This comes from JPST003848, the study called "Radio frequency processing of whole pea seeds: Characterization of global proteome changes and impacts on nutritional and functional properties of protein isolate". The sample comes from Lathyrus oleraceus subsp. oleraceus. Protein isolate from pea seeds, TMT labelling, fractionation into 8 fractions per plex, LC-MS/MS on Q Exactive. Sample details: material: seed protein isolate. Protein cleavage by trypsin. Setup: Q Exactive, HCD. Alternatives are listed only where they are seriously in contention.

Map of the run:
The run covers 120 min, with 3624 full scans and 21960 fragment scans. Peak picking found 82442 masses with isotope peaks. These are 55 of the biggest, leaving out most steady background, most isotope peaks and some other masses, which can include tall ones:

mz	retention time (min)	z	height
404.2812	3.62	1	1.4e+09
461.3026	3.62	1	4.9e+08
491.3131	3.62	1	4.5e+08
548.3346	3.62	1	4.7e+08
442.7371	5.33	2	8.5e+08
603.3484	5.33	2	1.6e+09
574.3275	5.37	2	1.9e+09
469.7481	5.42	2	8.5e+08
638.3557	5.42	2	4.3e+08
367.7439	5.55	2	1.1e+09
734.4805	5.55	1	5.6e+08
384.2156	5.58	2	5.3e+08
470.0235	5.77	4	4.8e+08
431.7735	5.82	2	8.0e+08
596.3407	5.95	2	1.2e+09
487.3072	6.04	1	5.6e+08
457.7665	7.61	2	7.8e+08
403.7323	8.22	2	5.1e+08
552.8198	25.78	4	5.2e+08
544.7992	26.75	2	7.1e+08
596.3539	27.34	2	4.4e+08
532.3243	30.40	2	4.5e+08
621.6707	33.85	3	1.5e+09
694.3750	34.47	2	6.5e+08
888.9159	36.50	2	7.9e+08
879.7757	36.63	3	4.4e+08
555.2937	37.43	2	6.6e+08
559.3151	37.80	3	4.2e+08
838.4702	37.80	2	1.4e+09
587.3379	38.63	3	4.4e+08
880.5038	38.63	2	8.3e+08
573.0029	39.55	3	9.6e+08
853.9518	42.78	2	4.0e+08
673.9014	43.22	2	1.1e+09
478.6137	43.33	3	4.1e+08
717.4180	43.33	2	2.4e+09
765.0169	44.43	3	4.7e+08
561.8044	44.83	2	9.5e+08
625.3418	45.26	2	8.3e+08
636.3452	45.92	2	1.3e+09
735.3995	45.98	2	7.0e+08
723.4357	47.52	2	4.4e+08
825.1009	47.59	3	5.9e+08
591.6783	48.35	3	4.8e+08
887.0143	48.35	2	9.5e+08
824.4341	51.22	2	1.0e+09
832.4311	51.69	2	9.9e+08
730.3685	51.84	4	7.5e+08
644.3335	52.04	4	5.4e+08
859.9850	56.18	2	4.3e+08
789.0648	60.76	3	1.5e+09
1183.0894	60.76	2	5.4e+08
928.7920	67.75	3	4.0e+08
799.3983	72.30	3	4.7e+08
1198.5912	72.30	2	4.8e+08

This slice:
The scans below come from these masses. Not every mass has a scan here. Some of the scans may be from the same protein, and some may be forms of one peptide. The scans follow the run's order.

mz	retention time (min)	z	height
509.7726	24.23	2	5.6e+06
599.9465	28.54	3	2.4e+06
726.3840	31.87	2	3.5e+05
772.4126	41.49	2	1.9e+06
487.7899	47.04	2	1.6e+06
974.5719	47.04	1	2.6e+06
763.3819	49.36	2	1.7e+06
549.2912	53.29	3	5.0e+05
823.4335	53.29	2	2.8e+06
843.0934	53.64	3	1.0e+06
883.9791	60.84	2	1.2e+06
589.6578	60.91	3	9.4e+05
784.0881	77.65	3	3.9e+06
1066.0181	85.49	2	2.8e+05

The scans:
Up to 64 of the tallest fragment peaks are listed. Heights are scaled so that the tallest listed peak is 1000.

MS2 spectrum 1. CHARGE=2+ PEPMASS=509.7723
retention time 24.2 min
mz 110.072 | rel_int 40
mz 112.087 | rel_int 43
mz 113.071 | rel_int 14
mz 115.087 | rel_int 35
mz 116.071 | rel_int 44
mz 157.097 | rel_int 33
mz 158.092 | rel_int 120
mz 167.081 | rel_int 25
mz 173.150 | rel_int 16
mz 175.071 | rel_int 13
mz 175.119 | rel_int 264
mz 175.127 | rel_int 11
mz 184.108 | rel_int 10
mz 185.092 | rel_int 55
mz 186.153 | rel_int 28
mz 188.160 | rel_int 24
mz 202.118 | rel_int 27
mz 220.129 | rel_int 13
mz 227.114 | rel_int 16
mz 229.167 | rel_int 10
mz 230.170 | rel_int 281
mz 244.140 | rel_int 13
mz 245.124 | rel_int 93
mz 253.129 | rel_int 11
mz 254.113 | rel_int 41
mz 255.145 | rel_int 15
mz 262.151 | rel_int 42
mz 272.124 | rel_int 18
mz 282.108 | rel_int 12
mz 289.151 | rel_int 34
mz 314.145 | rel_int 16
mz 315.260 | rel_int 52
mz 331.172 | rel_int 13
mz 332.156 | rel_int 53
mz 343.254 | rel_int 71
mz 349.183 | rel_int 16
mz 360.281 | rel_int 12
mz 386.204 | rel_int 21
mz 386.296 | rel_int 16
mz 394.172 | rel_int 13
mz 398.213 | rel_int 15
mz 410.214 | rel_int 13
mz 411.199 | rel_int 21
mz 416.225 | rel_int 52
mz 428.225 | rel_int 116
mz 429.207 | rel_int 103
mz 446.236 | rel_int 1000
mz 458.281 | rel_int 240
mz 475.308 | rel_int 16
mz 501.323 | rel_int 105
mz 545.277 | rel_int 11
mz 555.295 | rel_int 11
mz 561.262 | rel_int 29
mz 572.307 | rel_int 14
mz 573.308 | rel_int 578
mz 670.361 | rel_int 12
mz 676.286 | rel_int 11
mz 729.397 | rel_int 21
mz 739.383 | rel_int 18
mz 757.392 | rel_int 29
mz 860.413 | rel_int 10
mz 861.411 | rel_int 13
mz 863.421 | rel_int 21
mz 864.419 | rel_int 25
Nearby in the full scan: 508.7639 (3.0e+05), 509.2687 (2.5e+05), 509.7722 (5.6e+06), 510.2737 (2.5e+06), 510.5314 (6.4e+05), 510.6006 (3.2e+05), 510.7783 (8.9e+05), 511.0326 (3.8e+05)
Proposed sequence: [TMT6plex]-LDDPSSR, 99%
Source protein: Uncharacterized protein (KIW84_058306, A0A9D5ANV8)
Ion assignments:
446.236	y4
573.308	b3
230.170	whole tag
175.119	y1
458.281	b2
158.092	y1-17
428.225	y4-18
429.207	y4-17
245.124	y2-17
343.254	b1
185.092	internal PS
332.156	y3-17
315.260	a1
112.087	imm. R-17
262.151	y2
254.113	internal PSS-18
157.097	internal PS-28
561.262	y5
757.392	b5
167.081	internal PS-18
729.397	a5
272.124	internal PSS
739.383	b5-18
349.183	y3
244.140	y2-18
331.172	y3-18
175.071	internal SS
670.361	b4
555.295	b3-18
676.286	y6

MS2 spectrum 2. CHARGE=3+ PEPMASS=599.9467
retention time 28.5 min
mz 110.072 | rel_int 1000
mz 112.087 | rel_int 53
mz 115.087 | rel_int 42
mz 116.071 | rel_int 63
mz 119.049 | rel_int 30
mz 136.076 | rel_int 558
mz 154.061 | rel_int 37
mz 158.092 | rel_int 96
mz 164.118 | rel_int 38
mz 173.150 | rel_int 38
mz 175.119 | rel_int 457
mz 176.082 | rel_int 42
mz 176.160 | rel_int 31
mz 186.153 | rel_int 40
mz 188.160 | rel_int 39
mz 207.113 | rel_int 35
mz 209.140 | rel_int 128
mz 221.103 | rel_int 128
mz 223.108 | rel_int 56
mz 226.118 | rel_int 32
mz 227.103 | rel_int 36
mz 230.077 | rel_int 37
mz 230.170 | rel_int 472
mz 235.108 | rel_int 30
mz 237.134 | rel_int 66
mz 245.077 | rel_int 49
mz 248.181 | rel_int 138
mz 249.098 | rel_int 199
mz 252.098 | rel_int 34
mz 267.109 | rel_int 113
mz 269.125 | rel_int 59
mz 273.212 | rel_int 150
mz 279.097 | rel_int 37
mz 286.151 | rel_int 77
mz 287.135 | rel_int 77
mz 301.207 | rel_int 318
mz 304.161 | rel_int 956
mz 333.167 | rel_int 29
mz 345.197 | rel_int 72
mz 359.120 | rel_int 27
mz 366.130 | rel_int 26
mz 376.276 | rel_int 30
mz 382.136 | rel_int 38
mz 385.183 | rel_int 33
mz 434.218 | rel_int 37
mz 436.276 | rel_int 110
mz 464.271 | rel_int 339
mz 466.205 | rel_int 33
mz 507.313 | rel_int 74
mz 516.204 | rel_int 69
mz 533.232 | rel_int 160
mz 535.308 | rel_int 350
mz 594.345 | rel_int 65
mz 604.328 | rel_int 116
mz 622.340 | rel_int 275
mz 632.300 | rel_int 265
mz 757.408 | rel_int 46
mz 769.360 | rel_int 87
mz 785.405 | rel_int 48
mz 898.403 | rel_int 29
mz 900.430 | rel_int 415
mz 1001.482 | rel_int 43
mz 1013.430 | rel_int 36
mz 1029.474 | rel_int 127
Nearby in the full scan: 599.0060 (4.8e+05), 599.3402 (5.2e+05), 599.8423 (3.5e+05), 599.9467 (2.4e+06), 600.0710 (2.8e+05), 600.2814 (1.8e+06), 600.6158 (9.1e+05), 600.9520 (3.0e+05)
Proposed sequence: [TMT6plex]-AYASYDEHVNDER, 99%
Source protein: N-acyl-aliphatic-L-amino acid amidohydrolase (KIW84_063188, A0A9D5A6G7)
Ion assignments:
110.072	imm. H
304.161	y2
136.076	imm. Y
230.170	whole tag
175.119	y1
900.430	b6
535.308	b3
464.271	b2
301.207	b1
622.340	b4
632.300	y5
249.098	internal EH-18
533.232	y4
273.212	a1
209.140	internal HV-28
1029.474	b7
604.328	b4-18
267.109	internal EH
436.276	a2
158.092	y1-17
769.360	y6
286.151	y2-18
287.135	y2-17
507.313	a3
516.204	y4-17
237.134	internal HV
594.345	a4
112.087	imm. R-17
245.077	internal DE
785.405	b5
757.408	a5
1001.482	a7
382.136	internal DEH
279.097	internal YD
230.077	internal ND
1013.430	y8
207.113	internal YA-28
466.205	internal HVND
385.183	y6^2+
235.108	internal YA
898.403	y7
359.120	internal NDE
366.130	internal SYD

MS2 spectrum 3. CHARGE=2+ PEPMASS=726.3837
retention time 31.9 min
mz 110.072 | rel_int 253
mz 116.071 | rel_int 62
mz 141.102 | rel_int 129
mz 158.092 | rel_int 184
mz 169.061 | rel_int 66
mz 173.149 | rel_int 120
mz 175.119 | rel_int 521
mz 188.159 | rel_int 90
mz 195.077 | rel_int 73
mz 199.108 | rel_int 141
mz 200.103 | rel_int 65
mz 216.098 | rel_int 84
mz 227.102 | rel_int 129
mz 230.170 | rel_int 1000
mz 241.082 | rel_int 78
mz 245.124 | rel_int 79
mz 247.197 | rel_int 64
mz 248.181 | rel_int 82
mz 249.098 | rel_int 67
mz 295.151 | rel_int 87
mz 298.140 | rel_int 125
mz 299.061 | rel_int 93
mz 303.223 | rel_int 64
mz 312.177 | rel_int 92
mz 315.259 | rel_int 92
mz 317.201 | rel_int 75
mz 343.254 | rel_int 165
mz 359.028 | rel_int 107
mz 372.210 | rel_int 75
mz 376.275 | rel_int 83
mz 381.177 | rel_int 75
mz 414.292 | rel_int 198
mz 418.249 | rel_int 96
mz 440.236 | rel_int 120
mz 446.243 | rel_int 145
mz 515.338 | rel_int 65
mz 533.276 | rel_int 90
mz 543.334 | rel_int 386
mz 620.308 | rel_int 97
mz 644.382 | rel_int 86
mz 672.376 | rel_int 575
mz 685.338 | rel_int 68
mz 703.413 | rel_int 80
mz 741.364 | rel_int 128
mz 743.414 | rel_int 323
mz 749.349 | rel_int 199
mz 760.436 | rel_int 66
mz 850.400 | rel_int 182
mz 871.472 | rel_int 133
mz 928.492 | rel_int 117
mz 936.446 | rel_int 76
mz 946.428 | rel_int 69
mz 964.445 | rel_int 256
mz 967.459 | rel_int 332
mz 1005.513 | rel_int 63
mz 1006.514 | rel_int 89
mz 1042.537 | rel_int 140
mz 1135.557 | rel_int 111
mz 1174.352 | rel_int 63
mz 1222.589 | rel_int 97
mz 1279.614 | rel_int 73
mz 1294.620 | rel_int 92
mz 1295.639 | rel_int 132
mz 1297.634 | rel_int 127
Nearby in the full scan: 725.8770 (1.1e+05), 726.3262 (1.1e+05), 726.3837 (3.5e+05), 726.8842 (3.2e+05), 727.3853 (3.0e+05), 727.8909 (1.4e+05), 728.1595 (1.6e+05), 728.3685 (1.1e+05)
Proposed sequence: [TMT6plex]-SESSETNIISR, 99%
Source protein: N-acyl-aliphatic-L-amino acid amidohydrolase (KIW84_063188, A0A9D5A6G7)
Ion assignments:
230.170	whole tag
175.119	y1
964.445	b7
749.349	b5
158.092	y1-17
850.400	b6
446.243	b2
1135.557	y10
620.308	b4
418.249	a2
533.276	b3
1006.514	y9
703.413	y6
245.124	y2-17
936.446	a7
317.201	b1
946.428	b7-18

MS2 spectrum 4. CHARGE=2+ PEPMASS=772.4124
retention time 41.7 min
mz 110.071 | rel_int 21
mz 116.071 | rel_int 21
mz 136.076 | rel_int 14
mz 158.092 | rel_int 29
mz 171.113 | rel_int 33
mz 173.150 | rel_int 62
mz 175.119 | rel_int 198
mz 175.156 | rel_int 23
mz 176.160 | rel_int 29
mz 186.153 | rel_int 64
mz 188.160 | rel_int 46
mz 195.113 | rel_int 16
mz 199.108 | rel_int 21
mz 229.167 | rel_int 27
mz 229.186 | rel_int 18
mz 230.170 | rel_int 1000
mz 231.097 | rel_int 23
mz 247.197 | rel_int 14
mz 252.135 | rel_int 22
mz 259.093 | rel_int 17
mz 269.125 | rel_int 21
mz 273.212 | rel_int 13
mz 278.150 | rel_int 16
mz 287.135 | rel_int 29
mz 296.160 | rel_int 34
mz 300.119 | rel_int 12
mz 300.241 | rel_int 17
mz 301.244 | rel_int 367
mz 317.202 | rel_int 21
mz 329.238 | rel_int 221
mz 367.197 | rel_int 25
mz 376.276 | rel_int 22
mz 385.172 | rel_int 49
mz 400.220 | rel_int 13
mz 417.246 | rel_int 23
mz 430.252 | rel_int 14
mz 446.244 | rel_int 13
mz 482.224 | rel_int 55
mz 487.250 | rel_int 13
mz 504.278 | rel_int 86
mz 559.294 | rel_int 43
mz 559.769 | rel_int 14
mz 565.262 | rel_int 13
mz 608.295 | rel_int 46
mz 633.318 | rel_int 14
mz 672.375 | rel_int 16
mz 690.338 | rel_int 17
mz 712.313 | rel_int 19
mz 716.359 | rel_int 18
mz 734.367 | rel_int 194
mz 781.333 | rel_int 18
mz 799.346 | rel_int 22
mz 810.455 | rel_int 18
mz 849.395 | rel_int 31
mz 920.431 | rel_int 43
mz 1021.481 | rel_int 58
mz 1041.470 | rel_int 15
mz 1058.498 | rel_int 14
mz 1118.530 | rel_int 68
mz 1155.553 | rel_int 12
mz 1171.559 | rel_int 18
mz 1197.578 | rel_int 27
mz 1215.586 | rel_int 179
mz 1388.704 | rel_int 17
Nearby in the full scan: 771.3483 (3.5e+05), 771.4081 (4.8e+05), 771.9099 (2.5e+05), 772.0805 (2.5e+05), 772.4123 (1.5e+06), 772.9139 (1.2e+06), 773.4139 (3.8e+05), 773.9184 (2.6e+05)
Proposed sequence: [TMT6plex]-VPPTADTESLER, 99%
Source protein: N-acyl-aliphatic-L-amino acid amidohydrolase (KIW84_063188, A0A9D5A6G7)
Ion assignments:
230.170	whole tag
301.244	a1
329.238	b1
175.119	y1
734.367	y6
1215.586	y11
504.278	y4
1118.530	y10
1021.481	y9
482.224	internal PPTAD
385.172	internal PTAD
608.295	y11^2+
920.431	y8
296.160	internal PPT
171.113	internal PT-28
849.395	y7
287.135	y2-17
158.092	y1-17
1197.578	y11-18
367.197	internal PPTA
231.097	internal TE
417.246	y3
199.108	internal PT
810.455	b6
716.359	y6-18
195.113	internal PP
278.150	internal PPT-18
559.769	y10^2+
633.318	y5
400.220	y3-17
487.250	y4-17

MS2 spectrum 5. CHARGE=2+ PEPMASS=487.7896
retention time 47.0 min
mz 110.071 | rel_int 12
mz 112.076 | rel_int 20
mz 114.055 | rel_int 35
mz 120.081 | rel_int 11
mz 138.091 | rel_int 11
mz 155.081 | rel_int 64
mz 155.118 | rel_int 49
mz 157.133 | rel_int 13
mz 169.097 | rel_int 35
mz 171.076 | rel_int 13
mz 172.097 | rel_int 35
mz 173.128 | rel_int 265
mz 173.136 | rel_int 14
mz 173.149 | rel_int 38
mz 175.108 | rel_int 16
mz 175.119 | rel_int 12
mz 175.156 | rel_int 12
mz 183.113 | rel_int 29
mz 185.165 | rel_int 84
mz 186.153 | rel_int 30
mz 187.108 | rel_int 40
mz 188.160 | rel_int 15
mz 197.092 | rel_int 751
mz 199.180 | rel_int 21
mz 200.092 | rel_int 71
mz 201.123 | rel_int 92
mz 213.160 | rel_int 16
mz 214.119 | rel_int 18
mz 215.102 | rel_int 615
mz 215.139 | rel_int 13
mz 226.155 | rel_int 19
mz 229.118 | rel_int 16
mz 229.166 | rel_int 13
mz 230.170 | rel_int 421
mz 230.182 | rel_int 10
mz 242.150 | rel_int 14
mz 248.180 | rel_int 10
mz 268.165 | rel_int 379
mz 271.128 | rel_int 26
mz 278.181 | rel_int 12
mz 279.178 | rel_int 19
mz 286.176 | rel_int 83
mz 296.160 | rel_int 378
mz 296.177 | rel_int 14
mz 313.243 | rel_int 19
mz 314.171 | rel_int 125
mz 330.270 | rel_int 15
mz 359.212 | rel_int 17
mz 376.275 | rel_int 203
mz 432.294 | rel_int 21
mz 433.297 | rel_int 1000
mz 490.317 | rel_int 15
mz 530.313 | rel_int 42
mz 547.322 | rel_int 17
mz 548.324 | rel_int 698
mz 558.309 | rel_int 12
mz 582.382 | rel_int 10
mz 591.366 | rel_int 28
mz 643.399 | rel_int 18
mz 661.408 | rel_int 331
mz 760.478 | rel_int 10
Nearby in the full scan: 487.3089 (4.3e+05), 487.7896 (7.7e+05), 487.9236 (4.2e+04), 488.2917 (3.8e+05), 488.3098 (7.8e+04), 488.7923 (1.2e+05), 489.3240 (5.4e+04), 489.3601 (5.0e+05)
Proposed sequence: [Acetyl]-ATVIDGK[TMT6plex], 99%
Source protein: 5,10-methylenetetrahydrofolate dehydrogenase-5,10-methenyltetrahydrofolate cyclohydrolase (Q9ZTV0)
Ion assignments:
433.297	y2
197.092	b2-18
548.324	y3
215.102	b2
230.170	whole tag
296.160	b3-18
661.408	y4
173.128	internal TV-28
376.275	y1
314.171	b3
201.123	internal TV
185.165	internal VI-28
286.176	a3
530.313	y3-18
187.108	a2
114.055	b1
183.113	internal TV-18
643.399	y4-18
229.118	internal ID
213.160	internal VI
760.478	y5

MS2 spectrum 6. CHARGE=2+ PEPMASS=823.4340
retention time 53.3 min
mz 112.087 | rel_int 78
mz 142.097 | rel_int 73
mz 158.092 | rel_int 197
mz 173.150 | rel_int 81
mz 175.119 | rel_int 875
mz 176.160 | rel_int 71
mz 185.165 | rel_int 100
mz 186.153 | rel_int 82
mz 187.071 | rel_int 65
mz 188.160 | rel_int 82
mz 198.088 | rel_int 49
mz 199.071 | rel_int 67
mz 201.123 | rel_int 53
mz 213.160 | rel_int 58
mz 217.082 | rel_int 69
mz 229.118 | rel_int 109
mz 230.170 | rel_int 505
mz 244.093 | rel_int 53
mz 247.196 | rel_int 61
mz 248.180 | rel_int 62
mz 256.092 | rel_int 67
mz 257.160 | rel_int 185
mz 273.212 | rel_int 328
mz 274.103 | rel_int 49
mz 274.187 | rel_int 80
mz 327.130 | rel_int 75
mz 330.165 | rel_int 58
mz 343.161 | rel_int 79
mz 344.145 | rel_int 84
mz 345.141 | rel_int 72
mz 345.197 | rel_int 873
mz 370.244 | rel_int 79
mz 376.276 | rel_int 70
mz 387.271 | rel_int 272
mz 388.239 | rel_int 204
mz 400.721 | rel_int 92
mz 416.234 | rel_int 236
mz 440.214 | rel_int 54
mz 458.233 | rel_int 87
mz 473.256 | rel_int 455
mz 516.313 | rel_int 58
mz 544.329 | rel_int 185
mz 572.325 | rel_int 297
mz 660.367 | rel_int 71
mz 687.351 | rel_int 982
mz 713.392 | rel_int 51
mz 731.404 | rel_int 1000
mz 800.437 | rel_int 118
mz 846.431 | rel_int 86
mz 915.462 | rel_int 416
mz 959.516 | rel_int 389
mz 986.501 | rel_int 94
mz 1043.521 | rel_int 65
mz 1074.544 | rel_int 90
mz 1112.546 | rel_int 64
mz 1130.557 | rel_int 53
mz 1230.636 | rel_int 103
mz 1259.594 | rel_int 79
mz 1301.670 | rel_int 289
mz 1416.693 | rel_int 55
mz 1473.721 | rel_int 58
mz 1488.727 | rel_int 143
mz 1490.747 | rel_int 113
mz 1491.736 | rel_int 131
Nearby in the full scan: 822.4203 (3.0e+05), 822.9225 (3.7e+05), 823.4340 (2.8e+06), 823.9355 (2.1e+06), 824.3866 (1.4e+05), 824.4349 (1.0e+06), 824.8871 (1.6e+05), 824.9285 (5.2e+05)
Proposed sequence: [TMT6plex]-DAGVDIDAGSELVR, 99%
Source protein: phosphoribosylformylglycinamidine cyclo-ligase (KIW84_071247, A0A9D4VI99)
Ion assignments:
731.404	y7
687.351	b5
175.119	y1
345.197	b1
230.170	whole tag
473.256	b3
915.462	b7
959.516	y9
572.325	b4
1301.670	y13
387.271	y3
416.234	b2
388.239	a2
158.092	y1-17
257.160	y2-17
544.329	a4
800.437	b6
229.118	internal DI
1230.636	y12
185.165	internal LV-28
986.501	b8
1074.544	y10
846.431	y8
344.145	internal DID
274.187	y2
343.161	internal AGVD
370.244	y3-17
1259.594	b11
112.087	imm. R-17
345.141	internal AGSE
660.367	y6
217.082	internal SE
199.071	internal SE-18
256.092	internal GSE-18
187.071	internal DA
1043.521	b9
1112.546	b10-18
330.165	internal SEL
213.160	internal LV
516.313	y4
201.123	internal DI-28
1130.557	b10
244.093	internal DAG
713.392	y7-18
274.103	internal GSE

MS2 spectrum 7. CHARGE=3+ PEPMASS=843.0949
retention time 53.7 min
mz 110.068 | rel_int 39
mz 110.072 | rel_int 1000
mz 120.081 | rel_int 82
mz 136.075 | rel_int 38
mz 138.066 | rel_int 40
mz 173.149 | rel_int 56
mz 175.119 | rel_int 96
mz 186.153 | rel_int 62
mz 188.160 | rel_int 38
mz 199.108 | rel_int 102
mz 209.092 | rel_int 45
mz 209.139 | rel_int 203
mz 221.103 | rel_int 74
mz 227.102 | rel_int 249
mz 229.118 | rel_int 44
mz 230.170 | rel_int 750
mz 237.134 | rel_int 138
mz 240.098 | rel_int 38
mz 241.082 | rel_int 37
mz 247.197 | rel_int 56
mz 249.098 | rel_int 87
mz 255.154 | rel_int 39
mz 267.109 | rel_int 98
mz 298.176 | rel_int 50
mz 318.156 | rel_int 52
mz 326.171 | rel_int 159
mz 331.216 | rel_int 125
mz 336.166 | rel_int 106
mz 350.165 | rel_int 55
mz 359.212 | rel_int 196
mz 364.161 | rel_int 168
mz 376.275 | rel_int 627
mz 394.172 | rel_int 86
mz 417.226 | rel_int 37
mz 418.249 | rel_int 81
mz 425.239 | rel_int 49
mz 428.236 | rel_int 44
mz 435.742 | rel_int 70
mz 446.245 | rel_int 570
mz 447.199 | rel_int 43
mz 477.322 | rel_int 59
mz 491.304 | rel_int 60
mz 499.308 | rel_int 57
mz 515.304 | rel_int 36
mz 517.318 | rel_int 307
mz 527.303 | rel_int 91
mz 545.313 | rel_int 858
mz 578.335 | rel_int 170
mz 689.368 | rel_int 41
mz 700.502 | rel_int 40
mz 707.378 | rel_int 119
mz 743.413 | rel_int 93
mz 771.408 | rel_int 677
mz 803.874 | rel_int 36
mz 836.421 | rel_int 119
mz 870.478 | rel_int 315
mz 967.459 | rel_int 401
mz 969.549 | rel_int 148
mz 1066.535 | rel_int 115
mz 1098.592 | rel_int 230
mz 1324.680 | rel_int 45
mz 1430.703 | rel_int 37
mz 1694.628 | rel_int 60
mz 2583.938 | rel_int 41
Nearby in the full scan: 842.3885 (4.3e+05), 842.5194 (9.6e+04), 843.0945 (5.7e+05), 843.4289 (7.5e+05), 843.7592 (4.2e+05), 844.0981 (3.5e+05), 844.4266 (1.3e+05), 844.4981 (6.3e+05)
Proposed sequence: [TMT6plex]-ESVPEVVEPEHVMEESDK[TMT6plex], 99%
Source protein: Uncharacterized protein (KIW84_071048, A0A9D4VJ70)
Ion assignments:
110.072	imm. H
545.313	b3
230.170	whole tag
771.408	b5
376.275	y1
446.245	b2
967.459	y6
870.478	b6
517.318	a3
227.102	internal PE
1098.592	b8
209.139	internal HV-28
359.212	b1
578.335	y3
364.161	internal PEH
326.171	internal VPE
969.549	b7
237.134	internal HV
331.216	a1
836.421	y5
707.378	y4
1066.535	y7
199.108	internal PE-28
267.109	internal EH
743.413	a5
527.303	b3-18
249.098	internal EH-18
418.249	a2
491.304	y2
425.239	internal VPEV
1324.680	b10
209.092	internal PE-18
428.236	b2-18
229.118	internal EV
689.368	y4-18

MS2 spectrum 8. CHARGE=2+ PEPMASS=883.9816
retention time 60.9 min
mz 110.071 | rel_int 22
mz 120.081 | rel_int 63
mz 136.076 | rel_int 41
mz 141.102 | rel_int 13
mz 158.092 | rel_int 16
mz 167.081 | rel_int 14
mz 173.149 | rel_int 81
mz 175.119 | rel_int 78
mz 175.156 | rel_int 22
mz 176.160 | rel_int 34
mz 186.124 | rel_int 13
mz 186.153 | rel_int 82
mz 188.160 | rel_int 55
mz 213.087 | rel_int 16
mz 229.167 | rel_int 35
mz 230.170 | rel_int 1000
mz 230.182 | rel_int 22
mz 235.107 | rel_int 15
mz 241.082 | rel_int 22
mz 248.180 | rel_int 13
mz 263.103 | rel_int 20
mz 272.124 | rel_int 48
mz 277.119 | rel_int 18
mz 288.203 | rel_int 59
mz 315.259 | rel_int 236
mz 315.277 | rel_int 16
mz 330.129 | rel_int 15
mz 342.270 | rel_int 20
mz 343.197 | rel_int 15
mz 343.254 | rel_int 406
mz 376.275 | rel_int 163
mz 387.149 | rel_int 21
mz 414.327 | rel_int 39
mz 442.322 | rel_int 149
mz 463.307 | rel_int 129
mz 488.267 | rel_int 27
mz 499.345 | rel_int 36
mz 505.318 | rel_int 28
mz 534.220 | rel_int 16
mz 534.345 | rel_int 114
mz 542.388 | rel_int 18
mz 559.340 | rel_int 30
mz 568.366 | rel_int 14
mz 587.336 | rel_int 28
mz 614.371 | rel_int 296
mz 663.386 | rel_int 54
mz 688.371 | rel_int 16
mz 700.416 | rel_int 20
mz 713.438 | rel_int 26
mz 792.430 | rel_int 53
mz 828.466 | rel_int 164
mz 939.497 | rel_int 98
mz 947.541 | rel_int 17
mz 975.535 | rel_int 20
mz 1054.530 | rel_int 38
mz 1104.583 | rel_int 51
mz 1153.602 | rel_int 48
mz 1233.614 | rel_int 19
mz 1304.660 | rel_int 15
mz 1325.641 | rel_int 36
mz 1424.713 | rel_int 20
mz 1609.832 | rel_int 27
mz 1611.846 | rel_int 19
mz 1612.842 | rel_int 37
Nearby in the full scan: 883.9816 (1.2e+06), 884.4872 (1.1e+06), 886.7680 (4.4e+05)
Proposed sequence: [TMT6plex]-LVGDVDFEEASK[TMT6plex], 99%
Source protein: 5,10-methylenetetrahydrofolate dehydrogenase-5,10-methenyltetrahydrofolate cyclohydrolase (Q9ZTV0)
Ion assignments:
230.170	whole tag
343.254	b1
614.371	b4
315.259	a1
828.466	b6
376.275	y1
442.322	b2
463.307	y2
534.345	y3
939.497	y6
120.081	imm. F
663.386	y4
792.430	y5
1104.583	b8
1153.602	y8
272.124	internal VGD
414.327	a2
1054.530	y7
499.345	b3
1325.641	y10
713.438	b5
387.149	internal GDVD
1424.713	y11
263.103	internal DF
975.535	b7
1233.614	b9
277.119	internal FE
947.541	a7
330.129	internal DVD
235.107	internal DF-28
1304.660	b10

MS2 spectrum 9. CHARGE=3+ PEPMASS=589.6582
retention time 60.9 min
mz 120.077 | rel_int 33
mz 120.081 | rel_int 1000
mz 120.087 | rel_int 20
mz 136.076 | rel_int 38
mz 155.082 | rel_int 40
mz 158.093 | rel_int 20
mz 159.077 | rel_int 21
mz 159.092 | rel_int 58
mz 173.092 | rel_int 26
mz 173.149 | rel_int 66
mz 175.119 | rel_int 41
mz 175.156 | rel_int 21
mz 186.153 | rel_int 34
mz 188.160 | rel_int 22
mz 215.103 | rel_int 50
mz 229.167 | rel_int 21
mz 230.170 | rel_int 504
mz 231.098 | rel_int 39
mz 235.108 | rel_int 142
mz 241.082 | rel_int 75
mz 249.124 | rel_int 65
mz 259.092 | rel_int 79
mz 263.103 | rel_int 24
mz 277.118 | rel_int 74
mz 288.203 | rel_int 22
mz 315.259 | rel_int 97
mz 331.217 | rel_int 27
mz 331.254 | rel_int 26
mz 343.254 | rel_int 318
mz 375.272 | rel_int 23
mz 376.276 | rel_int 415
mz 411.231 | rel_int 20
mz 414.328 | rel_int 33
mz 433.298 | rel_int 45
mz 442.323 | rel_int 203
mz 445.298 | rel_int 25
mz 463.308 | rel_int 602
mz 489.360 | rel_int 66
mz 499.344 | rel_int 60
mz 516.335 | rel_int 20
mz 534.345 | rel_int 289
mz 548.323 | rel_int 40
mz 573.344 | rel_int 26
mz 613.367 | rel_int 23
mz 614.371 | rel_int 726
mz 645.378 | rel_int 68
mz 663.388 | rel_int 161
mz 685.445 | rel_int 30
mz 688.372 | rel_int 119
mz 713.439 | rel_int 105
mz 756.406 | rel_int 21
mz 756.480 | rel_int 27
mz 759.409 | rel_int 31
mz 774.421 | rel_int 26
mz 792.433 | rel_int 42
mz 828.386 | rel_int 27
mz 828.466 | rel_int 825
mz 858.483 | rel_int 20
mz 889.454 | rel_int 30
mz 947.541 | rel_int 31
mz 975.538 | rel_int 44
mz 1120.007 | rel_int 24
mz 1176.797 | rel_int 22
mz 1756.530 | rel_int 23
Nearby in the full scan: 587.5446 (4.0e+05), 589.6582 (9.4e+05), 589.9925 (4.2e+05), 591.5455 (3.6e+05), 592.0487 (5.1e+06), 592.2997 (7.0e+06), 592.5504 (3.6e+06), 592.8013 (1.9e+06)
The same neutral mass as scan 8, in a different charge state and at about the same time. The peaks in common include that scan's b5, b6, b7, y1, y2, y3, y4 and y5.
Proposed sequence: [TMT6plex]-LVGDVDFEEASK[TMT6plex], 99%
Source protein: 5,10-methylenetetrahydrofolate dehydrogenase-5,10-methenyltetrahydrofolate cyclohydrolase (Q9ZTV0)
Ion assignments:
120.081	imm. F
828.466	b6
614.371	b4
463.308	y2
230.170	whole tag
376.276	y1
343.254	b1
534.345	y3
442.323	b2
663.388	y4
235.108	internal DF-28
713.439	b5
315.259	a1
259.092	internal EE
241.082	internal EE-18
277.118	internal FE
645.378	y4-18
249.124	internal FE-28
499.344	b3
215.103	internal DV
975.538	b7
792.433	y5
231.098	internal EE-28
414.328	a2
947.541	a7
685.445	a5
774.421	y5-18
445.298	y2-18
263.103	internal DF
159.077	internal AS
516.335	y3-18

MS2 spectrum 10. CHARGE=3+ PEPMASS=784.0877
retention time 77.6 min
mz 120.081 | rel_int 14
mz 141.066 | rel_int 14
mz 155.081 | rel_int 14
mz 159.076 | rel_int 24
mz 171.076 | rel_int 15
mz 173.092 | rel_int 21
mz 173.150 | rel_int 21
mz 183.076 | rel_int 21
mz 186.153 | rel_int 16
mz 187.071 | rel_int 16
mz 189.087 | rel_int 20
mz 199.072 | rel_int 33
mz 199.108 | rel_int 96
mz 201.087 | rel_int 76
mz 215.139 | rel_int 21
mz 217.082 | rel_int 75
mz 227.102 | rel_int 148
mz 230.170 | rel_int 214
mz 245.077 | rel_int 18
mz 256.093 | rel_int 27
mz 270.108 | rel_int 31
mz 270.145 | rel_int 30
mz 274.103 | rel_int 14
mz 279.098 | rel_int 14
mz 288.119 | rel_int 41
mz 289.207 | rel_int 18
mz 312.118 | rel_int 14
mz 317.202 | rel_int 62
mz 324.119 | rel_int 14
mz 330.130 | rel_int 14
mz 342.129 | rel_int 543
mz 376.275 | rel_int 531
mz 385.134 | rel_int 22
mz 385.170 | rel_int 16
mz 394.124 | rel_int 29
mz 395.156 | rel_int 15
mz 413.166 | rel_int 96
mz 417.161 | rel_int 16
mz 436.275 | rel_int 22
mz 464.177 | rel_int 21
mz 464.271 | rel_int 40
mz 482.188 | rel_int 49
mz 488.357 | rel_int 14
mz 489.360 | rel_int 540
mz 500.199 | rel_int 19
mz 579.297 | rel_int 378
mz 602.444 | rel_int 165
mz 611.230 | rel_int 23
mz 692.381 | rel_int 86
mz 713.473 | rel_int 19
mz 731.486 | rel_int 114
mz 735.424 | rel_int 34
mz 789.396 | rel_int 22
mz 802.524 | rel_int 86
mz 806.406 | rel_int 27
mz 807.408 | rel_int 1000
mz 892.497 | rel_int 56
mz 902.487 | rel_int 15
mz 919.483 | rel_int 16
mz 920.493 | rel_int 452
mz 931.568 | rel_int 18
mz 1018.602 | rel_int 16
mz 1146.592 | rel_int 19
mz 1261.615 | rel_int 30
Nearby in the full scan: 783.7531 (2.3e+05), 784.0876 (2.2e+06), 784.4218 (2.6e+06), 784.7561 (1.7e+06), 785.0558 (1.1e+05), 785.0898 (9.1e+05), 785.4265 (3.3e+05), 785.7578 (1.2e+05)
Proposed sequence: [TMT6plex]-SFDIDLPEDASEAEIIK[TMT6plex], 99%
Source protein: 5,10-methylenetetrahydrofolate dehydrogenase-5,10-methenyltetrahydrofolate cyclohydrolase (Q9ZTV0)
Ion assignments:
807.408	b5
342.129	internal PED
489.360	y2
376.275	y1
920.493	b6
579.297	b3
230.170	whole tag
602.444	y3
227.102	internal PE
731.486	y4
199.108	internal PE-28
413.166	internal PEDA
802.524	y5
692.381	b4
201.087	internal EA
217.082	internal SE
317.202	b1
892.497	a6
288.119	internal ASE
464.271	b2
199.072	internal SE-18
270.108	internal ASE-18
1261.615	b9
256.093	internal DAS-18
159.076	internal AS
436.275	a2
789.396	b5-18
183.076	internal EA-18
173.092	internal EA-28
189.087	internal SE-28
1146.592	b8
500.199	internal PEDAS
713.473	y4-18
931.568	y6
289.207	a1
245.077	internal ED
187.071	internal DA
1018.602	y7
417.161	internal SEAE
902.487	b6-18
312.118	internal EAE-18
120.081	imm. F
274.103	internal DAS
330.130	internal EAE
324.119	internal PED-18
141.066	internal AS-18

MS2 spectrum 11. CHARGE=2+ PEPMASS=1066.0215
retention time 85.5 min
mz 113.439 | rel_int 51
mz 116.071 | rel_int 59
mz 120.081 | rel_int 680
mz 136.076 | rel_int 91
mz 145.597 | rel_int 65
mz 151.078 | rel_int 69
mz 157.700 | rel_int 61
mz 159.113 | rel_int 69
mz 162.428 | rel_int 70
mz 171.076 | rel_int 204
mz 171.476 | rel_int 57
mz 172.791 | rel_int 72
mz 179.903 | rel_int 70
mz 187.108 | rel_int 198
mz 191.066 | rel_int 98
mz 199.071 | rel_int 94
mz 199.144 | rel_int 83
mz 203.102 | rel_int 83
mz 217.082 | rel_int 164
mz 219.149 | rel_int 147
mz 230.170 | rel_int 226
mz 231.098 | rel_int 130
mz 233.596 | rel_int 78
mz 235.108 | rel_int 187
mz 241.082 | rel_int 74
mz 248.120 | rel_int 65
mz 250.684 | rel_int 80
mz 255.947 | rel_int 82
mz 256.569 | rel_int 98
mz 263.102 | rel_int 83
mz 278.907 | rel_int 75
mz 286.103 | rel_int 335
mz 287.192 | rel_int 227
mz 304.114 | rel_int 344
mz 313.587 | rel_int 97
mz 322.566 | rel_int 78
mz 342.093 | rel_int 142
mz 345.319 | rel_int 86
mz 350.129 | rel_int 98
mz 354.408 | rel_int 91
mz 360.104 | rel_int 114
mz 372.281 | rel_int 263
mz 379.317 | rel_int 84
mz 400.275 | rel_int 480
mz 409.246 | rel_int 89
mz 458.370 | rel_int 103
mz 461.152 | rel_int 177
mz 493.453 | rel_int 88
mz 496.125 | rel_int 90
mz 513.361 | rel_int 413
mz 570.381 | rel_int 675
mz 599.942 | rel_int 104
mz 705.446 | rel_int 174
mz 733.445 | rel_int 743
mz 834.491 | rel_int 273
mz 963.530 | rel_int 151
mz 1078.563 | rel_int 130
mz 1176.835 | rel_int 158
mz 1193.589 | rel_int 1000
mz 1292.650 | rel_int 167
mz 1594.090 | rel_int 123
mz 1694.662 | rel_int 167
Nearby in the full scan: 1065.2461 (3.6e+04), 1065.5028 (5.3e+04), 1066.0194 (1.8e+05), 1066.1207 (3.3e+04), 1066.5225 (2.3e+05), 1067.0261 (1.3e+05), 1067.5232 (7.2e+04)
Proposed sequence: [TMT6plex]-GILGYTEDDVVSTDFVGD, 99%
Source protein: Glyceraldehyde-3-phosphate dehydrogenase (KIW84_052836, A0A9D4WR48)
Ion assignments:
1193.589	b9
733.445	b5
120.081	imm. F
570.381	b4
400.275	b2
513.361	b3
304.114	internal STD
286.103	internal STD-18
834.491	b6
372.281	a2
287.192	b1
230.170	whole tag
187.108	internal VS
235.108	internal DF-28
461.152	internal TEDD
705.446	a5
1292.650	b10
217.082	internal TD
963.530	b7
342.093	internal EDD-18
1078.563	b8
231.098	internal TE
360.104	internal EDD
191.066	y2
199.071	internal TD-18
136.076	imm. Y
263.102	internal DF
203.102	internal TE-28
199.144	internal VV
159.113	internal VS-28

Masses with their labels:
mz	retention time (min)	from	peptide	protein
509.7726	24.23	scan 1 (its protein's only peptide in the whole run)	[TMT6plex]-LDDPSSR	Uncharacterized protein (A0A9D5ANV8) (rests on one peptide)
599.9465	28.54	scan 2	[TMT6plex]-AYASYDEHVNDER	N-acyl-aliphatic-L-amino acid amidohydrolase (A0A9D5A6G7)
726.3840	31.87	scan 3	[TMT6plex]-SESSETNIISR	N-acyl-aliphatic-L-amino acid amidohydrolase (A0A9D5A6G7)
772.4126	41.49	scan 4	[TMT6plex]-VPPTADTESLER	N-acyl-aliphatic-L-amino acid amidohydrolase (A0A9D5A6G7)
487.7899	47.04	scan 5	[Acetyl]-ATVIDGK[TMT6plex]	5,10-methylenetetrahydrofolate dehydrogenase-5,10-methenyltetrahydrofolate cyclohydrolase (Q9ZTV0)
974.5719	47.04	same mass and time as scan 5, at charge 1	[Acetyl]-ATVIDGK[TMT6plex]	5,10-methylenetetrahydrofolate dehydrogenase-5,10-methenyltetrahydrofolate cyclohydrolase (Q9ZTV0)
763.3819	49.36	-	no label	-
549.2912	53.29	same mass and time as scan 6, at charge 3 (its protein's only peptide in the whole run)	[TMT6plex]-DAGVDIDAGSELVR	phosphoribosylformylglycinamidine cyclo-ligase (A0A9D4VI99) (rests on one peptide)
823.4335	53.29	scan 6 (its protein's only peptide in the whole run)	[TMT6plex]-DAGVDIDAGSELVR	phosphoribosylformylglycinamidine cyclo-ligase (A0A9D4VI99) (rests on one peptide)
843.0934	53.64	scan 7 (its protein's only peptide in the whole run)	[TMT6plex]-ESVPEVVEPEHVMEESDK[TMT6plex]	Uncharacterized protein (A0A9D4VJ70) (rests on one peptide)
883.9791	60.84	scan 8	[TMT6plex]-LVGDVDFEEASK[TMT6plex]	5,10-methylenetetrahydrofolate dehydrogenase-5,10-methenyltetrahydrofolate cyclohydrolase (Q9ZTV0)
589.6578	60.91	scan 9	[TMT6plex]-LVGDVDFEEASK[TMT6plex]	5,10-methylenetetrahydrofolate dehydrogenase-5,10-methenyltetrahydrofolate cyclohydrolase (Q9ZTV0)
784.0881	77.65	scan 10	[TMT6plex]-SFDIDLPEDASEAEIIK[TMT6plex]	5,10-methylenetetrahydrofolate dehydrogenase-5,10-methenyltetrahydrofolate cyclohydrolase (Q9ZTV0)
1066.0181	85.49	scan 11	[TMT6plex]-GILGYTEDDVVSTDFVGD	Glyceraldehyde-3-phosphate dehydrogenase (A0A9D4WR48)

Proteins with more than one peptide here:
- Scans 2, 3 and 4: 3 peptides of N-acyl-aliphatic-L-amino acid amidohydrolase (KIW84_063188, A0A9D5A6G7). These scans cover residues 25-35, 302-313 and 432-444 of its 449 residues.
- Scans 5, 8, 9 and 10: 3 peptides of 5,10-methylenetetrahydrofolate dehydrogenase-5,10-methenyltetrahydrofolate cyclohydrolase (Q9ZTV0). These scans cover residues 2-8, 64-80 and 247-258 of its 294 residues.